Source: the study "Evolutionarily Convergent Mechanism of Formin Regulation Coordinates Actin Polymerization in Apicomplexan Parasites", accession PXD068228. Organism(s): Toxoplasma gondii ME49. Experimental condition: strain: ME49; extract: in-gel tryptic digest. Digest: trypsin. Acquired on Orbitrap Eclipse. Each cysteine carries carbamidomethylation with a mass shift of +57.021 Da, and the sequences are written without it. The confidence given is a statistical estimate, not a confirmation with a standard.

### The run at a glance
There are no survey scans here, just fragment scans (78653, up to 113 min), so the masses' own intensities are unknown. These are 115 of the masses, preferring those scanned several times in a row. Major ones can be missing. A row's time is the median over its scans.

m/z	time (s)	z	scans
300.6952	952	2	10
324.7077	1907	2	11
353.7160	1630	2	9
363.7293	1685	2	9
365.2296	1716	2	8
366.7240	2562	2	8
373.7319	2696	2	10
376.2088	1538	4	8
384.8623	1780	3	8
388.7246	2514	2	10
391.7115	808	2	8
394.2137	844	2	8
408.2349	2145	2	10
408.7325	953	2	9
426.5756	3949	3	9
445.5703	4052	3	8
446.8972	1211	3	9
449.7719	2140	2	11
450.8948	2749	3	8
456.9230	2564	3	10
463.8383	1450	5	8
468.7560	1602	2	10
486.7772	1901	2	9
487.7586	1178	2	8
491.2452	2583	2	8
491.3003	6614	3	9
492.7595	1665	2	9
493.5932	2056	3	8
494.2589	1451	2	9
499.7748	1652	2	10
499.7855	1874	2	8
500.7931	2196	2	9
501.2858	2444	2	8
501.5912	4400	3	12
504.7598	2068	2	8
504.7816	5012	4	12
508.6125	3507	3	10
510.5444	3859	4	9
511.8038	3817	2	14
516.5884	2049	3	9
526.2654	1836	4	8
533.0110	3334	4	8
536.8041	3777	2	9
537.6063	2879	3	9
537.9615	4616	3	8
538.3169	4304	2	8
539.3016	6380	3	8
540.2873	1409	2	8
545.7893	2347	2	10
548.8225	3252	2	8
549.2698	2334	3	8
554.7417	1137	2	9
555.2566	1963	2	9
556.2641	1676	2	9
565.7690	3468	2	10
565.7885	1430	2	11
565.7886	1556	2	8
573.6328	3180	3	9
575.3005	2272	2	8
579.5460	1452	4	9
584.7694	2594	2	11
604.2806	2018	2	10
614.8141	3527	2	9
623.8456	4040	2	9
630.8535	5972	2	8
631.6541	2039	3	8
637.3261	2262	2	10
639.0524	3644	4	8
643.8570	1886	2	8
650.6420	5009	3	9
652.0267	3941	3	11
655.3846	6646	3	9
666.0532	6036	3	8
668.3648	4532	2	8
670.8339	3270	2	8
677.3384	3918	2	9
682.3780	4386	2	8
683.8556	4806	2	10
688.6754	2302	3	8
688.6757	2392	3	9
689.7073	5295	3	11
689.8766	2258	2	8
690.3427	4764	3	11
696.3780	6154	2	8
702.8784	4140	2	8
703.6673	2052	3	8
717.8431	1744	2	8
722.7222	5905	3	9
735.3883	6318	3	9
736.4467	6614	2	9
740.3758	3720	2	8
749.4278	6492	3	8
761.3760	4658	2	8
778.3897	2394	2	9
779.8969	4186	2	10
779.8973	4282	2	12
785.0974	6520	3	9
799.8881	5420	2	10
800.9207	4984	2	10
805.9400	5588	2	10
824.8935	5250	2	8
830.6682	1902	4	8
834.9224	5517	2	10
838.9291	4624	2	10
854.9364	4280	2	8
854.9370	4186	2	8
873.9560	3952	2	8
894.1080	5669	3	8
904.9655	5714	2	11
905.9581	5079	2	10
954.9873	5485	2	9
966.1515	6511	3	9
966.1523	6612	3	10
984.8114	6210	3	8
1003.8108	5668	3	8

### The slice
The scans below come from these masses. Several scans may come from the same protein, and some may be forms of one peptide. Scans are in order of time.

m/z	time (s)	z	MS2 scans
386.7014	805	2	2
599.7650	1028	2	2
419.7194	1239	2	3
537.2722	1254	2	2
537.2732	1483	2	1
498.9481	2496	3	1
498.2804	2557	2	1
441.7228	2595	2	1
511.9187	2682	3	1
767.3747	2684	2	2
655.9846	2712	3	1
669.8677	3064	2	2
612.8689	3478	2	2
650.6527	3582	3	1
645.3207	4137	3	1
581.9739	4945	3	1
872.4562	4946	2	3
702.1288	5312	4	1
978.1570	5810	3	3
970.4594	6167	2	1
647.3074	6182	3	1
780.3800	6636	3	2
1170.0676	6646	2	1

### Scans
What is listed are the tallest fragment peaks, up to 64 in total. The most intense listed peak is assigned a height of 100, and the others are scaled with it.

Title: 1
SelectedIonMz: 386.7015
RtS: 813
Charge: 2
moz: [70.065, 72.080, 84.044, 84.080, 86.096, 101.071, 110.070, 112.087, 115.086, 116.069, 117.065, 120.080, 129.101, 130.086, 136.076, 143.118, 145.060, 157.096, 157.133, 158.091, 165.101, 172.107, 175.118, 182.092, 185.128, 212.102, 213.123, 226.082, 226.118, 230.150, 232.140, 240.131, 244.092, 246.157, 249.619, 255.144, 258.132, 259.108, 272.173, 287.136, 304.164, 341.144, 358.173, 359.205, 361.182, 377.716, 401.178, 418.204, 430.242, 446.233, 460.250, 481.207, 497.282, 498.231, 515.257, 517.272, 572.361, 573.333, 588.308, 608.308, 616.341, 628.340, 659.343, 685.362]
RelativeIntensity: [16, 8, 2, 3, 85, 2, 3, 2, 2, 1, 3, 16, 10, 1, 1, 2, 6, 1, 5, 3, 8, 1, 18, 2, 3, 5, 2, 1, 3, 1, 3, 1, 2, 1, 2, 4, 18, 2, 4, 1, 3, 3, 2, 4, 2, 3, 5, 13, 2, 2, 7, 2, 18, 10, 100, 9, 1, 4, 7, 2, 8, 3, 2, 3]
Explained peaks: 175.118 [y1]; 304.164 [y2]; 418.204 [y3]; 515.257 [y4]; 258.132 [y4^2+]; 628.340 [y5]; 685.362 [y6]; 145.060 [b2]; 158.091 [y1-17]; 287.136 [y2-17]; 401.178 [y3-17]; 498.231 [y4-17]; 249.619 [y4-17^2+]; 240.131 [b3-18]; 117.065 [a2]; 230.150 [a3]; 212.102 [internal PN]; 226.082 [internal NE-18]; 244.092 [internal NE]; 341.144 [internal PNE]; 70.065 [imm P]; 84.044 [imm E-18]; 86.096 [imm L/I]; 112.087 [imm R-17]
Top candidate: SGLPNER (99%)

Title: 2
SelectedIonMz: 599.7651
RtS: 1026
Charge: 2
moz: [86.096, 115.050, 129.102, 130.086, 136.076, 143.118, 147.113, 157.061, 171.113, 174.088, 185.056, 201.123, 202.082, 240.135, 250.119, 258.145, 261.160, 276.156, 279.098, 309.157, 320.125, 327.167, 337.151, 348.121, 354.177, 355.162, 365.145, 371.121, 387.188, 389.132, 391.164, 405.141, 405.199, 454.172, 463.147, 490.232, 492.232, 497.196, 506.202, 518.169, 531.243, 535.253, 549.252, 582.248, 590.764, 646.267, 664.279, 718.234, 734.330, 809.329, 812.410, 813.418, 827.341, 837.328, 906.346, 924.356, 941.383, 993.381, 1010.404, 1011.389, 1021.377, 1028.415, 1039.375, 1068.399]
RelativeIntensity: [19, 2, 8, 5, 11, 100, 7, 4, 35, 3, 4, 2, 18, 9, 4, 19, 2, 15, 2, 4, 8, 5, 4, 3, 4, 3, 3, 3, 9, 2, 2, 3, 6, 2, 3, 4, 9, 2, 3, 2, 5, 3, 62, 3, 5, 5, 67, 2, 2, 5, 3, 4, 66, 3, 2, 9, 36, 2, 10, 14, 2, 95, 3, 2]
Explained peaks: 147.113 [y1]; 276.156 [y2]; 405.199 [y3]; 492.232 [y4]; 549.252 [y5]; 664.279 [y6]; 827.341 [y7]; 941.383 [y8]; 1028.415 [y9]; 171.113 [b2]; 258.145 [b3]; 535.253 [b5]; 129.102 [y1-18]; 130.086 [y1-17]; 387.188 [y3-18]; 531.243 [y5-18]; 646.267 [y6-18]; 809.329 [y7-18]; 924.356 [y8-17]; 1010.404 [y9-18]; 1011.389 [y9-17]; 506.202 [y9-17^2+]; 240.135 [b3-18]; 354.177 [b4-18]; 355.162 [b4-17]; 906.346 [b9-17]; 143.118 [a2]; 590.764 [p-18^2+]; 174.088 [internal SN-28]; 201.123 [internal LS]; 202.082 [internal SN]; 279.098 [internal YD]; 365.145 [internal SNY]; 389.132 [internal DGSE]; 86.096 [imm L/I]; 136.076 [imm Y]
Top candidate: GLSNYDGSEEK (99%)

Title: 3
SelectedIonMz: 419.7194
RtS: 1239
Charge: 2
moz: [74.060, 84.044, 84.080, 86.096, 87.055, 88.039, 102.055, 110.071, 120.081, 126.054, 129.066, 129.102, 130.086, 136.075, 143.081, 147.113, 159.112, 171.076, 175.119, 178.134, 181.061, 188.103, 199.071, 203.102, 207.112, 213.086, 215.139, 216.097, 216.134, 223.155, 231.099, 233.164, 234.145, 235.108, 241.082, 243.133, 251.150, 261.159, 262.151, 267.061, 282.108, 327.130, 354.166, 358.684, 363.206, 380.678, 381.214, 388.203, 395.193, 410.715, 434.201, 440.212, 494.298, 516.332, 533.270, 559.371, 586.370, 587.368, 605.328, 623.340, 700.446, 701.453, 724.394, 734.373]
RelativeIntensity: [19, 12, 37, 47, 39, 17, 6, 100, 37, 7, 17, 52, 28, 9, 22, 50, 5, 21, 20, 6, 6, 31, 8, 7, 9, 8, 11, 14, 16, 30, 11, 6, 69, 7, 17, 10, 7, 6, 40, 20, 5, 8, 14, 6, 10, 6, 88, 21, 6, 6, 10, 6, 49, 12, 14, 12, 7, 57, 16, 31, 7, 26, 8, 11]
Explained peaks: 147.113 [y1]; 234.145 [y2]; 381.214 [y3]; 494.298 [y4]; 623.340 [y5]; 724.394 [y6]; 216.097 [b2]; 129.102 [y1-18]; 130.086 [y1-17]; 216.134 [y2-18]; 363.206 [y3-18]; 605.328 [y5-18]; 199.071 [b2-17]; 327.130 [b3-18]; 440.212 [b4-18]; 87.055 [a1]; 188.103 [a2]; 410.715 [p-18^2+]; 203.102 [internal TE-28]; 207.112 [internal FS-28]; 213.086 [internal TE-18]; 215.139 [internal EI-28]; 231.099 [internal TE]; 233.164 [internal IF-28]; 235.108 [internal FS]; 243.133 [internal EI]; 261.159 [internal IF]; 74.060 [imm T]; 84.044 [imm E-18]; 84.080 [imm K-17]; 86.096 [imm L/I]; 102.055 [imm E]; 120.081 [imm F]
Top candidate: NTEIFSK (99%)

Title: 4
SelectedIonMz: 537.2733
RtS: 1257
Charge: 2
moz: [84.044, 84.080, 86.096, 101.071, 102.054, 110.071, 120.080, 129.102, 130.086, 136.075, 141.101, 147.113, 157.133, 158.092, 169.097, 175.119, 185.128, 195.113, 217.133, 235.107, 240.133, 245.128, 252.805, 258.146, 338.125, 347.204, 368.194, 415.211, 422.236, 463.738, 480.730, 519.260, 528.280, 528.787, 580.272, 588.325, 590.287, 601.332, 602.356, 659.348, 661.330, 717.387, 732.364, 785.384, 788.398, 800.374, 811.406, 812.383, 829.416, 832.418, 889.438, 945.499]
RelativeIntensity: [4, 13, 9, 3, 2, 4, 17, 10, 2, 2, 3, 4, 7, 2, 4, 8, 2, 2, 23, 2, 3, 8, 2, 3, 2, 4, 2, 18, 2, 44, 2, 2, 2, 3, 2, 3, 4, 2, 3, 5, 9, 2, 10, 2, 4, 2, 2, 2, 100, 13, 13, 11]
Explained peaks: 175.119 [y1]; 347.204 [y3]; 590.287 [y5]; 661.330 [y6]; 732.364 [y7]; 829.416 [y8]; 415.211 [y8^2+]; 463.738 [y9^2+]; 245.128 [b2]; 158.092 [y1-17]; 811.406 [y8-18]; 812.383 [y8-17]; 217.133 [a2]; 141.101 [internal PA-28]; 169.097 [internal PA]; 195.113 [internal PP]; 240.133 [internal PAA]; 368.194 [internal PAAQ]; 580.272 [internal PPAAQD]; 84.044 [imm Q-17]; 101.071 [imm Q]; 120.080 [imm F]
Top candidate: FPPAAQDTAR (99%)

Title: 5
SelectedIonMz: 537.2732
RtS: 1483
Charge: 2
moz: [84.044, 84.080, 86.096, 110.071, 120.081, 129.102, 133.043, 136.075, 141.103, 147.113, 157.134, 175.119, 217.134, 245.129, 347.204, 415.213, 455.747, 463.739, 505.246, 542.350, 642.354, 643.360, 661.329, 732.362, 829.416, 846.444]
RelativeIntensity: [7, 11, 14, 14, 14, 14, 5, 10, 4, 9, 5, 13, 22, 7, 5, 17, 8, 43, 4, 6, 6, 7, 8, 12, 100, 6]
The same precursor as scan 4, but 4 min later. Recurring here: that scan's b2, y1, y3, y6, y7, y8, y8^2+ and y9^2+.
Explained peaks: 175.119 [y1]; 347.204 [y3]; 661.329 [y6]; 732.362 [y7]; 829.416 [y8]; 415.213 [y8^2+]; 463.739 [y9^2+]; 245.129 [b2]; 217.134 [a2]; 84.044 [imm Q-17]; 120.081 [imm F]
Top candidate: FPPAAQDTAR (99%)

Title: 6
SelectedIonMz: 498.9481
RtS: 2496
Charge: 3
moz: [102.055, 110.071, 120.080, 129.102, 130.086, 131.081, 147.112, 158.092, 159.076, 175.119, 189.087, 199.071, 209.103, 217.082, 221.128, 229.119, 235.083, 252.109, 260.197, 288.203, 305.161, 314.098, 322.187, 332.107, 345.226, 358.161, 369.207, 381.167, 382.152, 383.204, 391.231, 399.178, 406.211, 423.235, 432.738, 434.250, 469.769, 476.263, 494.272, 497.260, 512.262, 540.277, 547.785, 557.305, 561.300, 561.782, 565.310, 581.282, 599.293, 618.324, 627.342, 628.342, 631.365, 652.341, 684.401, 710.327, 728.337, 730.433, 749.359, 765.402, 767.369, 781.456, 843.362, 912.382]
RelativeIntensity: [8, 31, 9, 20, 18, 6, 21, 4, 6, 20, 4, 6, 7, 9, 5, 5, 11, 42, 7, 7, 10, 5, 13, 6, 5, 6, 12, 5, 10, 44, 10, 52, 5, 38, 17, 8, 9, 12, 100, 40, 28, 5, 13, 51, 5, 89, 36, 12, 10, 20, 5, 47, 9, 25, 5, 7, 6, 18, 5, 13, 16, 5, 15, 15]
Explained peaks: 147.112 [y1]; 260.197 [y2]; 631.365 [y5]; 730.433 [y6]; 434.250 [y7^2+]; 469.769 [y8^2+]; 557.305 [b5]; 628.342 [b6]; 765.402 [b7]; 383.204 [b7^2+]; 432.738 [b8^2+]; 497.260 [b9^2+]; 561.782 [b10^2+]; 618.324 [b11^2+]; 129.102 [y1-18]; 130.086 [y1-17]; 120.080 [b2-17^2+]; 540.277 [b5-17]; 209.103 [internal AH]; 229.119 [internal VE]; 358.161 [internal VEE]; 102.055 [imm E]; 110.071 [imm H]
Top candidate: RVVSDAHVEELLK (99%)
Probably co-isolated: NHFISEDSAATFR (3+), giving 175.119 [y1]; 252.109 [b2]; 322.187 [y2]; 399.178 [b3]; 423.235 [y3]; 494.272 [y4]; 512.262 [b4]; 565.310 [y5]; 599.293 [b5]; 652.341 [y6]; 728.337 [b6]; 767.369 [y7]; 843.362 [b7]

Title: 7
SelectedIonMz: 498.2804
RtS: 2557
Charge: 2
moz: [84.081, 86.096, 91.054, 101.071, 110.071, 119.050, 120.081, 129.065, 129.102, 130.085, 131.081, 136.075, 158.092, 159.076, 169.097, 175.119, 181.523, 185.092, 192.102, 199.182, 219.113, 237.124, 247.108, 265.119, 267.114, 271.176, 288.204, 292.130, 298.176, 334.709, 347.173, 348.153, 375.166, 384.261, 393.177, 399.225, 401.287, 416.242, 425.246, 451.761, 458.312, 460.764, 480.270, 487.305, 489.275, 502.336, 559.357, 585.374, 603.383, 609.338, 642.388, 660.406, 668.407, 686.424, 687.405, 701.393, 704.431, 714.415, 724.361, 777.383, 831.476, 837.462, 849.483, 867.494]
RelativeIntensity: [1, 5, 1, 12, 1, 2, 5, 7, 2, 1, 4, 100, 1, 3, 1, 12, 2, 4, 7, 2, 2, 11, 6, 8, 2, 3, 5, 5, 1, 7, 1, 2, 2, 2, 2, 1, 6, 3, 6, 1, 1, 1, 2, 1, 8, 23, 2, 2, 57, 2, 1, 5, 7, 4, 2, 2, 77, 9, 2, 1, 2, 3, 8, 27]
Explained peaks: 175.119 [y1]; 288.204 [y2]; 401.287 [y3]; 502.336 [y4]; 603.383 [y5]; 704.431 [y6]; 867.494 [y7]; 129.065 [b2]; 292.130 [b3]; 393.177 [b4]; 158.092 [y1-17]; 271.176 [y2-17]; 384.261 [y3-17]; 585.374 [y5-18]; 686.424 [y6-18]; 687.405 [y6-17]; 849.483 [y7-18]; 425.246 [y7-18^2+]; 460.764 [y8-18^2+]; 375.166 [b4-18]; 101.071 [a2]; 489.275 [p-18^2+]; 237.124 [internal YT-28]; 247.108 [internal YT-18]; 265.119 [internal YT]; 86.096 [imm L/I]; 136.075 [imm Y]
Top candidate: GAYTTTLLR (99%)

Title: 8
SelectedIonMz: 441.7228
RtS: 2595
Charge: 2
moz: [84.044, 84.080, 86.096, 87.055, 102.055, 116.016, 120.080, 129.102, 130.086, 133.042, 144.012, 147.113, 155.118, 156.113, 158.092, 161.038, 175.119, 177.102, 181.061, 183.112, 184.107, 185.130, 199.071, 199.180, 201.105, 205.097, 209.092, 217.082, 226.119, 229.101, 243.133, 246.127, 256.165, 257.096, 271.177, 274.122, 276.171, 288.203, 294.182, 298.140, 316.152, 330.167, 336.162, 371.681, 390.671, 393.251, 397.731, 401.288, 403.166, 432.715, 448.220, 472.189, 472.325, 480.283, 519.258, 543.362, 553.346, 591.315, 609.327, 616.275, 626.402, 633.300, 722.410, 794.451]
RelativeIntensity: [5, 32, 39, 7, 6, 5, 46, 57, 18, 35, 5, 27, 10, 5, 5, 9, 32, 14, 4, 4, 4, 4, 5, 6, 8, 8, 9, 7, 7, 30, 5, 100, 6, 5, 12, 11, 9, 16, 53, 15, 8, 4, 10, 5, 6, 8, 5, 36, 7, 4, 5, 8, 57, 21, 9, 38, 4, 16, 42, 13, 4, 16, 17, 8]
Explained peaks: 147.113 [y1]; 294.182 [y2]; 393.251 [y3]; 480.283 [y4]; 609.327 [y5]; 722.410 [y6]; 274.122 [b2]; 403.166 [b3]; 129.102 [y1-18]; 130.086 [y1-17]; 276.171 [y2-18]; 591.315 [y5-18]; 472.189 [b4-18]; 133.042 [a1]; 246.127 [a2]; 432.715 [p-18^2+]; 199.071 [internal ES-18]; 217.082 [internal ES]; 243.133 [internal LE]; 298.140 [internal ESV-18]; 316.152 [internal ESV]; 330.167 [internal LES]; 84.044 [imm E-18]; 84.080 [imm K-17]; 86.096 [imm L/I]; 102.055 [imm E]; 120.080 [imm F]
Top candidate: CLESVFK (99%)
Probably co-isolated: DKGFANM[Oxidation]AALIR (3+), giving 175.119 [y1]; 288.203 [y2]; 401.288 [y3]; 448.220 [b4]; 472.325 [y4]; 519.258 [b5]; 543.362 [y5]; 633.300 [b6]

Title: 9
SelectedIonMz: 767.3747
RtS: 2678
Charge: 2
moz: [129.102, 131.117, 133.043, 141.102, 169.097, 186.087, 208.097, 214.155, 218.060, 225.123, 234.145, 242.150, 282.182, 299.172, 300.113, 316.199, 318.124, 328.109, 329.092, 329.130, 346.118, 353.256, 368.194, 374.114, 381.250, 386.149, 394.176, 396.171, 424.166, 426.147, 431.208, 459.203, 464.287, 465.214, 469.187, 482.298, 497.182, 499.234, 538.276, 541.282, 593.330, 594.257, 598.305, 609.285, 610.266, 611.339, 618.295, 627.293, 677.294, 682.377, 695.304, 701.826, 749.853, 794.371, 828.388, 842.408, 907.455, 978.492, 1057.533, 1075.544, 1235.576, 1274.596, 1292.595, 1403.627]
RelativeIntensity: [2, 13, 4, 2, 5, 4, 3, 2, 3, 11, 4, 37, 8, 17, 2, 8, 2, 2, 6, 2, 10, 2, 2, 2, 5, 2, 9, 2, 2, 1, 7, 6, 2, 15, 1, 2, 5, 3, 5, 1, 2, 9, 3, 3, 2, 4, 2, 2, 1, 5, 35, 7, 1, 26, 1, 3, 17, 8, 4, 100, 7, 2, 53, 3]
Explained peaks: 234.145 [y2]; 394.176 [y3]; 465.214 [y4]; 594.257 [y5]; 695.304 [y6]; 794.371 [y7]; 907.455 [y8]; 978.492 [y9]; 1075.544 [y10]; 538.276 [y10^2+]; 1235.576 [y11]; 618.295 [y11^2+]; 1292.595 [y12]; 242.150 [b2]; 299.172 [b3]; 459.203 [b4]; 627.293 [b6]; 129.102 [y1-18]; 677.294 [y6-18]; 1057.533 [y10-18]; 1274.596 [y12-18]; 1403.627 [y13-17]; 701.826 [y13-18^2+]; 225.123 [b2-17]; 609.285 [b6-18]; 610.266 [b6-17]; 214.155 [a2]; 431.208 [a4]; 141.102 [internal PA-28]; 169.097 [internal PA]; 186.087 [internal QG]; 218.060 [internal GC]; 282.182 [internal PAL]; 329.130 [internal CPA]; 346.118 [internal QGC]; 381.250 [internal PALV]; 386.149 [internal GCPA]; 482.298 [internal PALVT]; 611.339 [internal PALVTE]; 133.043 [imm C(cam)]
Top candidate: IQGCPALVTEACSK (99%)

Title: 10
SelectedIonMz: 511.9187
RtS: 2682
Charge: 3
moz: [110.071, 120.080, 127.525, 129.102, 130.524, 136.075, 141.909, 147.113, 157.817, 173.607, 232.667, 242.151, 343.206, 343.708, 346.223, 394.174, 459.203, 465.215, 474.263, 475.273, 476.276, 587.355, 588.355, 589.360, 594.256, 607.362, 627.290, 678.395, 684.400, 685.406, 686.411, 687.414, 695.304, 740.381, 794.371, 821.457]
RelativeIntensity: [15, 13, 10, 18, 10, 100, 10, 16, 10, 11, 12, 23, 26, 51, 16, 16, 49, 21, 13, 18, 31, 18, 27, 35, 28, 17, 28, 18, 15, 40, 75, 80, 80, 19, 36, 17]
Same neutral mass as scan 9, in a different charge state and at about the same time. Shared peaks include that scan's b2, b4, b6, y3, y4, y5, y6 and y7.
Explained peaks: 147.113 [y1]; 394.174 [y3]; 465.215 [y4]; 594.256 [y5]; 695.304 [y6]; 794.371 [y7]; 242.151 [b2]; 459.203 [b4]; 627.290 [b6]; 740.381 [b7]; 129.102 [y1-18]
Top candidate: IQGCPALVTEACSK (99%)

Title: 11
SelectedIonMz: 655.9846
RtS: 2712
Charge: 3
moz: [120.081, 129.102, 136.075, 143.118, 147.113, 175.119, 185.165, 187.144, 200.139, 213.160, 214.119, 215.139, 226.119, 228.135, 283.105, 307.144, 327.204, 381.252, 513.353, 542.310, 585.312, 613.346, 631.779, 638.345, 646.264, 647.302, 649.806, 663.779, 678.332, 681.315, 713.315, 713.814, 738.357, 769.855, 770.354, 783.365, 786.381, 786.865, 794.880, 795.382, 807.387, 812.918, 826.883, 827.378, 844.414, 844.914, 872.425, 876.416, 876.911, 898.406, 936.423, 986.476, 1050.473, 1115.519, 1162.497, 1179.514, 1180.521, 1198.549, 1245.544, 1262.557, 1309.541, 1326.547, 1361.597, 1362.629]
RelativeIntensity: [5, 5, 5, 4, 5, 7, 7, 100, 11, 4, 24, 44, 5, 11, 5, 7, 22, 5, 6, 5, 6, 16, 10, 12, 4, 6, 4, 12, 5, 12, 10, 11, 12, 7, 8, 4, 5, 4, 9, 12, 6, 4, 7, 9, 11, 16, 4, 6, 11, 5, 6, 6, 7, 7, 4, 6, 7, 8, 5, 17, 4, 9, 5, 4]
Explained peaks: 147.113 [y1]; 678.332 [y5]; 807.387 [y6]; 936.423 [y7]; 1050.473 [y8]; 1179.514 [y9]; 1326.547 [y10]; 663.779 [y10^2+]; 713.315 [y11^2+]; 769.855 [y12^2+]; 826.883 [y13^2+]; 876.416 [y14^2+]; 215.139 [b2]; 129.102 [y1-18]; 872.425 [y7-64]; 986.476 [y8-64]; 1115.519 [y9-64]; 1162.497 [y9-17]; 1262.557 [y10-64]; 1309.541 [y10-17]; 631.779 [y10-64^2+]; 681.315 [y11-64^2+]; 794.880 [y13-64^2+]; 844.414 [y14-64^2+]; 187.144 [a2]; 327.204 [internal LVN]; 713.814 [y11^2+ isotope]; 770.354 [y12^2+ isotope]; 795.382 [y13-64^2+ isotope]; 827.378 [y13^2+ isotope]; 844.914 [y14-64^2+ isotope]; 876.911 [y14^2+ isotope]; 1180.521 [y9 isotope]
Top candidate: TLVNLVM[Oxidation]ENEENNM[Oxidation]RK (99%)

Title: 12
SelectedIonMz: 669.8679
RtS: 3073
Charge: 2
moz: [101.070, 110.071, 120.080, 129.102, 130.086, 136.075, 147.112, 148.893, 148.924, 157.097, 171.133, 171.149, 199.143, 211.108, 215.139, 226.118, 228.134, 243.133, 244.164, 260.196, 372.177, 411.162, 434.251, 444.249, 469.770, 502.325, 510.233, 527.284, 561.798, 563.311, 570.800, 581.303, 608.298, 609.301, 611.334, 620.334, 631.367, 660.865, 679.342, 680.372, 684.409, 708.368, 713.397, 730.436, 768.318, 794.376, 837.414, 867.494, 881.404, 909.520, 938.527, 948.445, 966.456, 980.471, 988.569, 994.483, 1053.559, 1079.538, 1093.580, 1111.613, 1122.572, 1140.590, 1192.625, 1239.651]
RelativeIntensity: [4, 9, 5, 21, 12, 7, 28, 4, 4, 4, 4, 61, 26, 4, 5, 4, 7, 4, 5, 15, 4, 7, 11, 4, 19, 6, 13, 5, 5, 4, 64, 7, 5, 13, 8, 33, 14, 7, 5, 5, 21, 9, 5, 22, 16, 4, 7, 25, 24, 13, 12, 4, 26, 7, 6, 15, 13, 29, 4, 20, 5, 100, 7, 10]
Against scan 6, the neutral mass is about 156.10 Da lighter. The peaks in common include scan 6's y1, y2, y5, y6, y7^2+ and y8^2+. Shifted by that mass: that scan's b7 to 609.301 (b6 here).
Explained peaks: 147.112 [y1]; 260.196 [y2]; 502.325 [y4]; 631.367 [y5]; 730.436 [y6]; 867.494 [y7]; 434.251 [y7^2+]; 938.527 [y8]; 469.770 [y8^2+]; 1053.559 [y9]; 527.284 [y9^2+]; 1140.590 [y10]; 570.800 [y10^2+]; 1239.651 [y11]; 620.334 [y11^2+]; 199.143 [b2]; 609.301 [b6]; 708.368 [b7]; 837.414 [b8]; 966.456 [b9]; 1079.538 [b10]; 1192.625 [b11]; 129.102 [y1-18]; 130.086 [y1-17]; 1122.572 [y10-18]; 561.798 [y10-18^2+]; 611.334 [y11-18^2+]; 948.445 [b9-18]; 171.149 [a2]; 581.303 [a6]; 680.372 [a7]; 660.865 [p-18^2+]; 215.139 [internal EL-28]; 243.133 [internal EL]; 372.177 [internal EEL]; 411.162 [internal SDAH]; 110.071 [imm H]
Top candidate: VVSDAHVEELLK (99%)

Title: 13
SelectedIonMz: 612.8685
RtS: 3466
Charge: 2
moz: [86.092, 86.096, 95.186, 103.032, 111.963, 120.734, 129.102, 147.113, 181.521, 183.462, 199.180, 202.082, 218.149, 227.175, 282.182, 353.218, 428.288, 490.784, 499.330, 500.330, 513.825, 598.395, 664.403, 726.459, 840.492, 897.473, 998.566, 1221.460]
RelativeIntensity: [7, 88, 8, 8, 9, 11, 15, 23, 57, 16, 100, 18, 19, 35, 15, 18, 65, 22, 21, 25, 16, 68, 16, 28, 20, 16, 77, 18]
Explained peaks: 147.113 [y1]; 598.395 [y6]; 726.459 [y8]; 840.492 [y9]; 998.566 [y11]; 227.175 [b2]; 129.102 [y1-18]; 490.784 [y11-18^2+]; 199.180 [a2]; 353.218 [internal PAAL]; 86.096 [imm L/I]
Top candidate: LLGTNGAPAALVK (90%)

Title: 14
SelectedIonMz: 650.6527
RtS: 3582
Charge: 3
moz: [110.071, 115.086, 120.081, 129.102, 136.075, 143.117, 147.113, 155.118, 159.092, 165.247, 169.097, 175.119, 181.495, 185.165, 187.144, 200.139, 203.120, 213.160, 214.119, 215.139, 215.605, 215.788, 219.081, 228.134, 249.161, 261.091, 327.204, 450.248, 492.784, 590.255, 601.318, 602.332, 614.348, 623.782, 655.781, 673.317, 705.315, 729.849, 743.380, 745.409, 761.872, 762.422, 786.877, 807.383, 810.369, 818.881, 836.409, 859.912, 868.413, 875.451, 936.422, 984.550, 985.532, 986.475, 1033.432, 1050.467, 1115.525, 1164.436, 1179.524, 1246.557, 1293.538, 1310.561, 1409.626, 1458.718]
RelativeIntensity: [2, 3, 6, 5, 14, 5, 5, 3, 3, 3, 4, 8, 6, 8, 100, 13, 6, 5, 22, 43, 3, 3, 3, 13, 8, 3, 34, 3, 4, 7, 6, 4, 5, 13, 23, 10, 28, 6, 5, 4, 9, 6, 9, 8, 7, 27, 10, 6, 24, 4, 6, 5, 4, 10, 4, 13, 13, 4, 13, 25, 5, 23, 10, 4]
Against scan 11, this peptide measures about 16.00 Da lighter. The peaks in common include scan 11's b2, y1, y6, y7, y8 and y9. Moved by the same mass, divided by the ion's charge: that scan's y10 to 1310.561, y10^2+ to 655.781, y11^2+ to 705.315, y12^2+ to 761.872, y13^2+ to 818.881.
Explained peaks: 147.113 [y1]; 450.248 [y3]; 807.383 [y6]; 936.422 [y7]; 1050.467 [y8]; 1179.524 [y9]; 590.255 [y9^2+]; 1310.561 [y10]; 655.781 [y10^2+]; 1409.626 [y11]; 705.315 [y11^2+]; 761.872 [y12^2+]; 818.881 [y13^2+]; 868.413 [y14^2+]; 215.139 [b2]; 129.102 [y1-18]; 743.380 [y6-64]; 986.475 [y8-64]; 1033.432 [y8-17]; 1246.557 [y10-64]; 1293.538 [y10-17]; 623.782 [y10-64^2+]; 673.317 [y11-64^2+]; 1458.718 [y12-64]; 786.877 [y13-64^2+]; 810.369 [y13-17^2+]; 836.409 [y14-64^2+]; 859.912 [y14-17^2+]; 187.144 [a2]; 185.165 [internal LV-28]; 200.139 [internal NL-28]; 213.160 [internal LV]; 214.119 [internal VN]; 228.134 [internal NL]; 261.091 [internal ME]; 327.204 [internal LVN]
Top candidate: TLVNLVMENEENNM[Oxidation]RK (99%)

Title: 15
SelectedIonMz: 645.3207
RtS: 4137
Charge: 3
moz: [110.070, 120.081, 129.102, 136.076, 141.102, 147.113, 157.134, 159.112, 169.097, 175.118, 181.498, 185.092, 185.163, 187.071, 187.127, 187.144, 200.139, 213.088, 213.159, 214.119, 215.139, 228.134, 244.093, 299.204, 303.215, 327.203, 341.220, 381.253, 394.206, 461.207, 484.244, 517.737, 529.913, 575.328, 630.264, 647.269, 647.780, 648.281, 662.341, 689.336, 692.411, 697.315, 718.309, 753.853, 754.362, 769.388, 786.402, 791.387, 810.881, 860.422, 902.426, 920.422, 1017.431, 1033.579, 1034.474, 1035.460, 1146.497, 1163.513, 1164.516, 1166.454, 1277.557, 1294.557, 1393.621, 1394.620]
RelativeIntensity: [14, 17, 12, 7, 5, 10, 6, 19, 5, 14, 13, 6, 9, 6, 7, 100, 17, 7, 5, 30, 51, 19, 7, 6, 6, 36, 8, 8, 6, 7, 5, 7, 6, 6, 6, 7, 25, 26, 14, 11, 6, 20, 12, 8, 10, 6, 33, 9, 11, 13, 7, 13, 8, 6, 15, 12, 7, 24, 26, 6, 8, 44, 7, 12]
Against scan 14, the neutral mass is about 16.00 Da lighter. The peaks in common include that scan's b2 and y1. Moved by the same mass: scan 14's y6 to 791.387, y7 to 920.422, y8 to 1034.474, y9 to 1163.513, y10 to 1294.557.
Explained peaks: 147.113 [y1]; 303.215 [y2]; 662.341 [y5]; 791.387 [y6]; 920.422 [y7]; 1034.474 [y8]; 517.737 [y8^2+]; 1163.513 [y9]; 1294.557 [y10]; 647.780 [y10^2+]; 1393.621 [y11]; 697.315 [y11^2+]; 753.853 [y12^2+]; 810.881 [y13^2+]; 860.422 [y14^2+]; 215.139 [b2]; 129.102 [y1-18]; 902.426 [y7-18]; 1017.431 [y8-17]; 1146.497 [y9-17]; 187.144 [a2]; 185.163 [internal LV-28]; 200.139 [internal NL-28]; 213.159 [internal LV]; 214.119 [internal VN]; 228.134 [internal NL]; 244.093 [internal EN]; 327.203 [internal LVN]; 648.281 [y10^2+ isotope]; 1164.516 [y9 isotope]; 1394.620 [y11 isotope]
Top candidate: TLVNLVMENEENNMRK (99%)

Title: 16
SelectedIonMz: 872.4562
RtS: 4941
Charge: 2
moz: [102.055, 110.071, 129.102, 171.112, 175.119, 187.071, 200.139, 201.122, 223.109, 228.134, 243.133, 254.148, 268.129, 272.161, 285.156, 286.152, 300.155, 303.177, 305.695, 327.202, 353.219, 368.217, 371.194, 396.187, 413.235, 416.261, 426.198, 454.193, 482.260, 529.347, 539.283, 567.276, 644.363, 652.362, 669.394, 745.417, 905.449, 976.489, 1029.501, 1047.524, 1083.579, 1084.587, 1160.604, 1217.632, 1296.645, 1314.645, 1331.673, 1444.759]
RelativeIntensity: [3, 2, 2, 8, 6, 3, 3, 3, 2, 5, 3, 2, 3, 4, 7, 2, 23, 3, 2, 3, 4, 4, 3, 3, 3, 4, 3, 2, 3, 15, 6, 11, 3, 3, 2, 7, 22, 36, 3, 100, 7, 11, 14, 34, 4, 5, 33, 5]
Explained peaks: 175.119 [y1]; 303.177 [y2]; 416.261 [y3]; 529.347 [y4]; 644.363 [y5]; 745.417 [y6]; 905.449 [y7]; 976.489 [y8]; 1047.524 [y9]; 1160.604 [y10]; 1217.632 [y11]; 1331.673 [y12]; 1444.759 [y13]; 171.112 [b2]; 300.155 [b3]; 413.235 [b4]; 286.152 [y2-17]; 1029.501 [y9-18]; 1314.645 [y12-17]; 567.276 [b6-17]; 272.161 [a3]; 187.071 [internal GE]; 200.139 [internal LN-28]; 228.134 [internal LN]; 243.133 [internal EL]; 285.156 [internal LNG]; 102.055 [imm E]
Top candidate: IGELNGIAACTDLLQR (99%)

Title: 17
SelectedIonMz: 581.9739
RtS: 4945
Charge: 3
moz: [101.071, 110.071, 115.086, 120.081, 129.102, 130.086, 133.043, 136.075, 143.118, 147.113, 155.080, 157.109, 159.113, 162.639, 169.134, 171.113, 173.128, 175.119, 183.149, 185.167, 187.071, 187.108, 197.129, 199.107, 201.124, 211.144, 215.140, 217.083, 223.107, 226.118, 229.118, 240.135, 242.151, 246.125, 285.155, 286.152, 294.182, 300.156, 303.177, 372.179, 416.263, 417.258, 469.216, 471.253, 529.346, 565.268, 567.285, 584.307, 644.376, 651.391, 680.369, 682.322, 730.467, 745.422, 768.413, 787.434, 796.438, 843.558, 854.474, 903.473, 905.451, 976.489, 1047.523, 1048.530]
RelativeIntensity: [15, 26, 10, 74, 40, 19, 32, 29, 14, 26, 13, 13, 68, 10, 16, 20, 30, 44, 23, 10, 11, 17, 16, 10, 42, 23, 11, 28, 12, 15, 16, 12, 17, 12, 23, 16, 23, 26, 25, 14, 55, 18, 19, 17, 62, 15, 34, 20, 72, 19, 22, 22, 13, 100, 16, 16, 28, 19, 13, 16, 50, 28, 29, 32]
Same neutral mass as scan 16, in a different charge state and at about the same time. The peaks in common include that scan's y2, y3, y4, y5, y6, y7, y8 and y9.
Explained peaks: 175.119 [y1]; 303.177 [y2]; 416.263 [y3]; 529.346 [y4]; 644.376 [y5]; 745.422 [y6]; 905.451 [y7]; 976.489 [y8]; 1047.523 [y9]; 171.113 [b2]; 300.156 [b3]; 584.307 [b6]; 157.109 [y1-18]; 286.152 [y2-17]; 680.369 [b7-17]; 143.118 [a2]; 242.151 [internal GIA]; 285.155 [internal LNG]; 101.071 [imm Q]; 133.043 [imm C(cam)]; 1048.530 [y9 isotope]
Top candidate: IGELNGIAACTDLLQR (99%)

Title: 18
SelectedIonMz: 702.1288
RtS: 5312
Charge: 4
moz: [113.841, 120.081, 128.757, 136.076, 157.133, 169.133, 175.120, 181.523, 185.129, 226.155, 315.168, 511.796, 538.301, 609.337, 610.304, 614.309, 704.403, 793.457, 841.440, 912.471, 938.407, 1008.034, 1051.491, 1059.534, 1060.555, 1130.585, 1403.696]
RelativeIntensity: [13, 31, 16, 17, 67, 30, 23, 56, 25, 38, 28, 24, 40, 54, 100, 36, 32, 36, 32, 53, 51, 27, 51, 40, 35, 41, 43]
Explained peaks: 614.309 [y5]; 841.440 [y7]; 912.471 [y8]; 1059.534 [y9]; 1130.585 [y10]; 1403.696 [y12]; 185.129 [b2]; 793.457 [b8]; 704.403 [b7-18]; 157.133 [a2]; 226.155 [internal PK]; 315.168 [internal VTN]; 538.301 [internal PKPNT]; 609.337 [internal PKPNTA]; 120.081 [imm F]
Top candidate: ALPKPNTAPVVTNVCLAFANICIGHK (90%)

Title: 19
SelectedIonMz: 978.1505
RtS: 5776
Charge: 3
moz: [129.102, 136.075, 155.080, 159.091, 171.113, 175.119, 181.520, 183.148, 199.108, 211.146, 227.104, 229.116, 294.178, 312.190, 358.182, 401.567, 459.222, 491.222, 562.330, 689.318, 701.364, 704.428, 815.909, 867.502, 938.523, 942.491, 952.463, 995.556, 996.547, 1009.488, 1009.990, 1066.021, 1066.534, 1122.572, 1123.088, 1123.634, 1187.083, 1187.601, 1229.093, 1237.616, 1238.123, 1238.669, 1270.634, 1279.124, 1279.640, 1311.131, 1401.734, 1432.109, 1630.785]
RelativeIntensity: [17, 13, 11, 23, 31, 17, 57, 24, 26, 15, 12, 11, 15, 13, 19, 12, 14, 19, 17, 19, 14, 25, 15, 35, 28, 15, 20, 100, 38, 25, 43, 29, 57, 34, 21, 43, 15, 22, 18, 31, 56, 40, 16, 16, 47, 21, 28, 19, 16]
Compared with scan 7, the neutral mass is about 1936.88 Da heavier. Shared peaks include scan 7's y1, y6 and y7.
Explained peaks: 175.119 [y1]; 704.428 [y6]; 867.502 [y7]; 938.523 [y8]; 995.556 [y9]; 1123.634 [y10]; 562.330 [y10^2+]; 1238.669 [y11]; 1401.734 [y12]; 701.364 [y12^2+]; 1630.785 [y14]; 815.909 [y14^2+]; 952.463 [y16^2+]; 1009.488 [y17^2+]; 1066.021 [y18^2+]; 1122.572 [y19^2+]; 1187.083 [y20^2+]; 1237.616 [y21^2+]; 1311.131 [y22^2+]; 199.108 [b2]; 312.190 [b3]; 459.222 [b4]; 689.318 [b6]; 1229.093 [y21-17^2+]; 1279.124 [y22-64^2+]; 294.178 [b3-18]; 171.113 [a2]; 183.148 [internal PI-28]; 211.146 [internal PI]; 358.182 [internal PIM[Oxidation]]; 136.075 [imm Y]; 159.091 [imm W]; 1009.990 [y17^2+ isotope]; 1238.123 [y21^2+ isotope]
Top candidate: TPIM[Oxidation]TELINSWNDYDKGAYTTTLLR (99%)

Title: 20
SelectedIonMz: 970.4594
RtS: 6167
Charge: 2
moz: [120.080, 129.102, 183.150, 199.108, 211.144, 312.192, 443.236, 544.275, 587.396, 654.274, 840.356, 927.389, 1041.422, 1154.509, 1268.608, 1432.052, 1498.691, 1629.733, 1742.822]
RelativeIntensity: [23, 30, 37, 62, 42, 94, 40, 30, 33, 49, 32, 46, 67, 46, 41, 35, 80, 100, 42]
Explained peaks: 654.274 [y5]; 840.356 [y6]; 927.389 [y7]; 1041.422 [y8]; 1154.509 [y9]; 199.108 [b2]; 312.192 [b3]; 443.236 [b4]; 544.275 [b5]; 129.102 [y1-18]; 1498.691 [b13-17]; 183.150 [internal PI-28]; 211.144 [internal PI]
Top candidate: TPIMTELINSWNDYDK (99%)

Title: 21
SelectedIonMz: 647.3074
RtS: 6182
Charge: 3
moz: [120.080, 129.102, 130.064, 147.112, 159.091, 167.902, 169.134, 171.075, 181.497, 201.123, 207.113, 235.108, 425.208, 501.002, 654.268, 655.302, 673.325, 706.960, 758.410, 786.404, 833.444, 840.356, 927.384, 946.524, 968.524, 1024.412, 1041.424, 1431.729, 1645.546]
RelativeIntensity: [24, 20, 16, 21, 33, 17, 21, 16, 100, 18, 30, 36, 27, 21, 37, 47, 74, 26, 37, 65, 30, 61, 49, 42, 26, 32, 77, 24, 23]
Same neutral mass as scan 20, in a different charge state and at about the same time. The peaks in common include that scan's y5, y6, y7 and y8.
Explained peaks: 147.112 [y1]; 425.208 [y3]; 654.268 [y5]; 840.356 [y6]; 927.384 [y7]; 1041.424 [y8]; 673.325 [b6]; 786.404 [b7]; 129.102 [y1-18]; 1024.412 [y8-17]; 655.302 [b6-18]; 758.410 [a7]; 159.091 [imm W]
Top candidate: TPIMTELINSWNDYDK (99%)

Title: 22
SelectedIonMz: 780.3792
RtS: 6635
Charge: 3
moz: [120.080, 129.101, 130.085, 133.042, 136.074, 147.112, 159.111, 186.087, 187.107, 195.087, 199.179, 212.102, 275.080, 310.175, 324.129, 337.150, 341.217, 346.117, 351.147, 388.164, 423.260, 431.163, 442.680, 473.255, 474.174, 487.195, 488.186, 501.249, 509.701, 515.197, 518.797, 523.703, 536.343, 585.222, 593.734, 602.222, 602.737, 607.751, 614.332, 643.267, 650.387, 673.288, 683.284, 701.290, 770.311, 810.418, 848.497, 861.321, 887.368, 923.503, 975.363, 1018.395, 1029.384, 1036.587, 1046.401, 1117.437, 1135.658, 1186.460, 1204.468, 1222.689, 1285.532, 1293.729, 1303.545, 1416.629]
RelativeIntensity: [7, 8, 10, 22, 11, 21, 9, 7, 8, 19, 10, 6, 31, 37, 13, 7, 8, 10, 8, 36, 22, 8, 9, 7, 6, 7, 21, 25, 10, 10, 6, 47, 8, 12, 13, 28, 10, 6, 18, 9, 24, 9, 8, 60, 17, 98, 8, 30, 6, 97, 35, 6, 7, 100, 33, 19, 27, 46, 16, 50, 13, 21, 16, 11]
Explained peaks: 147.112 [y1]; 310.175 [y2]; 423.260 [y3]; 536.343 [y4]; 650.387 [y5]; 810.418 [y6]; 923.503 [y7]; 1036.587 [y8]; 518.797 [y8^2+]; 1135.658 [y9]; 1222.689 [y10]; 1293.729 [y11]; 195.087 [b2]; 324.129 [b3]; 487.195 [b4]; 602.222 [b5]; 701.290 [b6]; 351.147 [b6^2+]; 861.321 [b7]; 431.163 [b7^2+]; 975.363 [b8]; 488.186 [b8^2+]; 1046.401 [b9]; 523.703 [b9^2+]; 1117.437 [b10]; 1204.468 [b11]; 602.737 [b11^2+]; 1303.545 [b12]; 1416.629 [b13]; 129.101 [y1-18]; 130.085 [y1-17]; 683.284 [b6-18]; 1029.384 [b9-17]; 1186.460 [b11-18]; 593.734 [b11-18^2+]; 1285.532 [b12-18]; 643.267 [b12-18^2+]; 159.111 [internal SV-28]; 186.087 [internal NA]; 187.107 [internal SV]; 275.080 [internal CN]; 341.217 [internal NLL]; 346.117 [internal CNA]; 388.164 [internal LCN]; 501.249 [internal LLCN]; 133.042 [imm C(cam)]; 136.074 [imm Y]
Top candidate: GHEYDVCNAASVLLCNLLYK (99%)

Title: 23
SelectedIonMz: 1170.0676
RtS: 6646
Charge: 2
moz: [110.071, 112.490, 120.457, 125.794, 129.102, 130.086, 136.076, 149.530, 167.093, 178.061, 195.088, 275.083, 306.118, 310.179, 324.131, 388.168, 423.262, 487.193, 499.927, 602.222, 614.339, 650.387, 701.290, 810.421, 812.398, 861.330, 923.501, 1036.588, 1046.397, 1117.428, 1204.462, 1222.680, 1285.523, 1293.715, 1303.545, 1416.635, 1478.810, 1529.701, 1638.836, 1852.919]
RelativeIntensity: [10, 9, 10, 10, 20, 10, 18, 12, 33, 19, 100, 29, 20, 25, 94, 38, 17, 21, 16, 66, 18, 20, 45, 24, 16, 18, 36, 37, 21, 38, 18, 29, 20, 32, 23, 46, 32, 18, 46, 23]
Same neutral mass as scan 22, in a different charge state and at about the same time. The peaks in common include scan 22's y2, y3, y5, y6, y7, y8, y10 and y11.
Explained peaks: 310.179 [y2]; 423.262 [y3]; 650.387 [y5]; 810.421 [y6]; 923.501 [y7]; 1036.588 [y8]; 1222.680 [y10]; 1293.715 [y11]; 1478.810 [y13]; 1638.836 [y14]; 1852.919 [y16]; 195.088 [b2]; 324.131 [b3]; 487.193 [b4]; 602.222 [b5]; 701.290 [b6]; 861.330 [b7]; 1046.397 [b9]; 1117.428 [b10]; 1204.462 [b11]; 1303.545 [b12]; 1416.635 [b13]; 1529.701 [b14]; 129.102 [y1-18]; 130.086 [y1-17]; 306.118 [b3-18]; 1285.523 [b12-18]; 167.093 [a2]; 275.083 [internal CN]; 388.168 [internal LCN]; 110.071 [imm H]; 136.076 [imm Y]
Top candidate: GHEYDVCNAASVLLCNLLYK (99%)

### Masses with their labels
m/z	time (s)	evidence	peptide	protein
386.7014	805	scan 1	SGLPNER	Anonymous antigen-1, putative (S8ERI9)
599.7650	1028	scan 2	GLSNYDGSEEK	Anonymous antigen-1, putative (S8ERI9)
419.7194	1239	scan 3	NTEIFSK	Anonymous antigen-1, putative (S8ERI9)
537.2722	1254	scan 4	FPPAAQDTAR	Anonymous antigen-1, putative (S8ERI9)
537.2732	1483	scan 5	FPPAAQDTAR	Anonymous antigen-1, putative (S8ERI9)
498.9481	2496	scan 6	RVVSDAHVEELLK	Anonymous antigen-1, putative (S8ERI9)
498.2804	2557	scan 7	GAYTTTLLR	Anonymous antigen-1, putative (S8ERI9)
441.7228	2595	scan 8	CLESVFK	Anonymous antigen-1, putative (S8ERI9)
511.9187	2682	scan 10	IQGCPALVTEACSK	Anonymous antigen-1, putative (S8ERI9)
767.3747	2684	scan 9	IQGCPALVTEACSK	Anonymous antigen-1, putative (S8ERI9)
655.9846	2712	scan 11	TLVNLVM[Oxidation]ENEENNM[Oxidation]RK	Anonymous antigen-1, putative (S8ERI9)
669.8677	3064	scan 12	VVSDAHVEELLK	Anonymous antigen-1, putative (S8ERI9)
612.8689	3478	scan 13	LLGTNGAPAALVK	Anonymous antigen-1, putative (S8ERI9)
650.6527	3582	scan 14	TLVNLVMENEENNM[Oxidation]RK	Anonymous antigen-1, putative (S8ERI9)
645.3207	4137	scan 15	TLVNLVMENEENNMRK	Anonymous antigen-1, putative (S8ERI9)
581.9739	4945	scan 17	IGELNGIAACTDLLQR	Anonymous antigen-1, putative (S8ERI9)
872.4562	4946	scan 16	IGELNGIAACTDLLQR	Anonymous antigen-1, putative (S8ERI9)
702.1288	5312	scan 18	ALPKPNTAPVVTNVCLAFANICIGHK	Anonymous antigen-1, putative (S8ERI9)
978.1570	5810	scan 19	TPIM[Oxidation]TELINSWNDYDKGAYTTTLLR	Anonymous antigen-1, putative (S8ERI9)
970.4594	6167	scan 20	TPIMTELINSWNDYDK	Anonymous antigen-1, putative (S8ERI9)
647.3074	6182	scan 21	TPIMTELINSWNDYDK	Anonymous antigen-1, putative (S8ERI9)
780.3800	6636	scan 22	GHEYDVCNAASVLLCNLLYK	Anonymous antigen-1, putative (S8ERI9)
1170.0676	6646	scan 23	GHEYDVCNAASVLLCNLLYK	Anonymous antigen-1, putative (S8ERI9)

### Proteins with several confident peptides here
- Scans 1, 2, 3, 4, 5, 6, 7, 8, 9, 10, 11, 12, 13, 14, 15, 16, 17, 18, 19, 20, 21, 22 and 23: 16 peptides of Anonymous antigen-1, putative (TGME49_312630, S8ERI9). These scans cover residues 1780-1803, 1807-1813, 1838-1862, 1870-1882, 1923-1964, 1966-1972, 1987-2006, 2013-2036, 2041-2047 and 2093-2108 of its 2639 residues.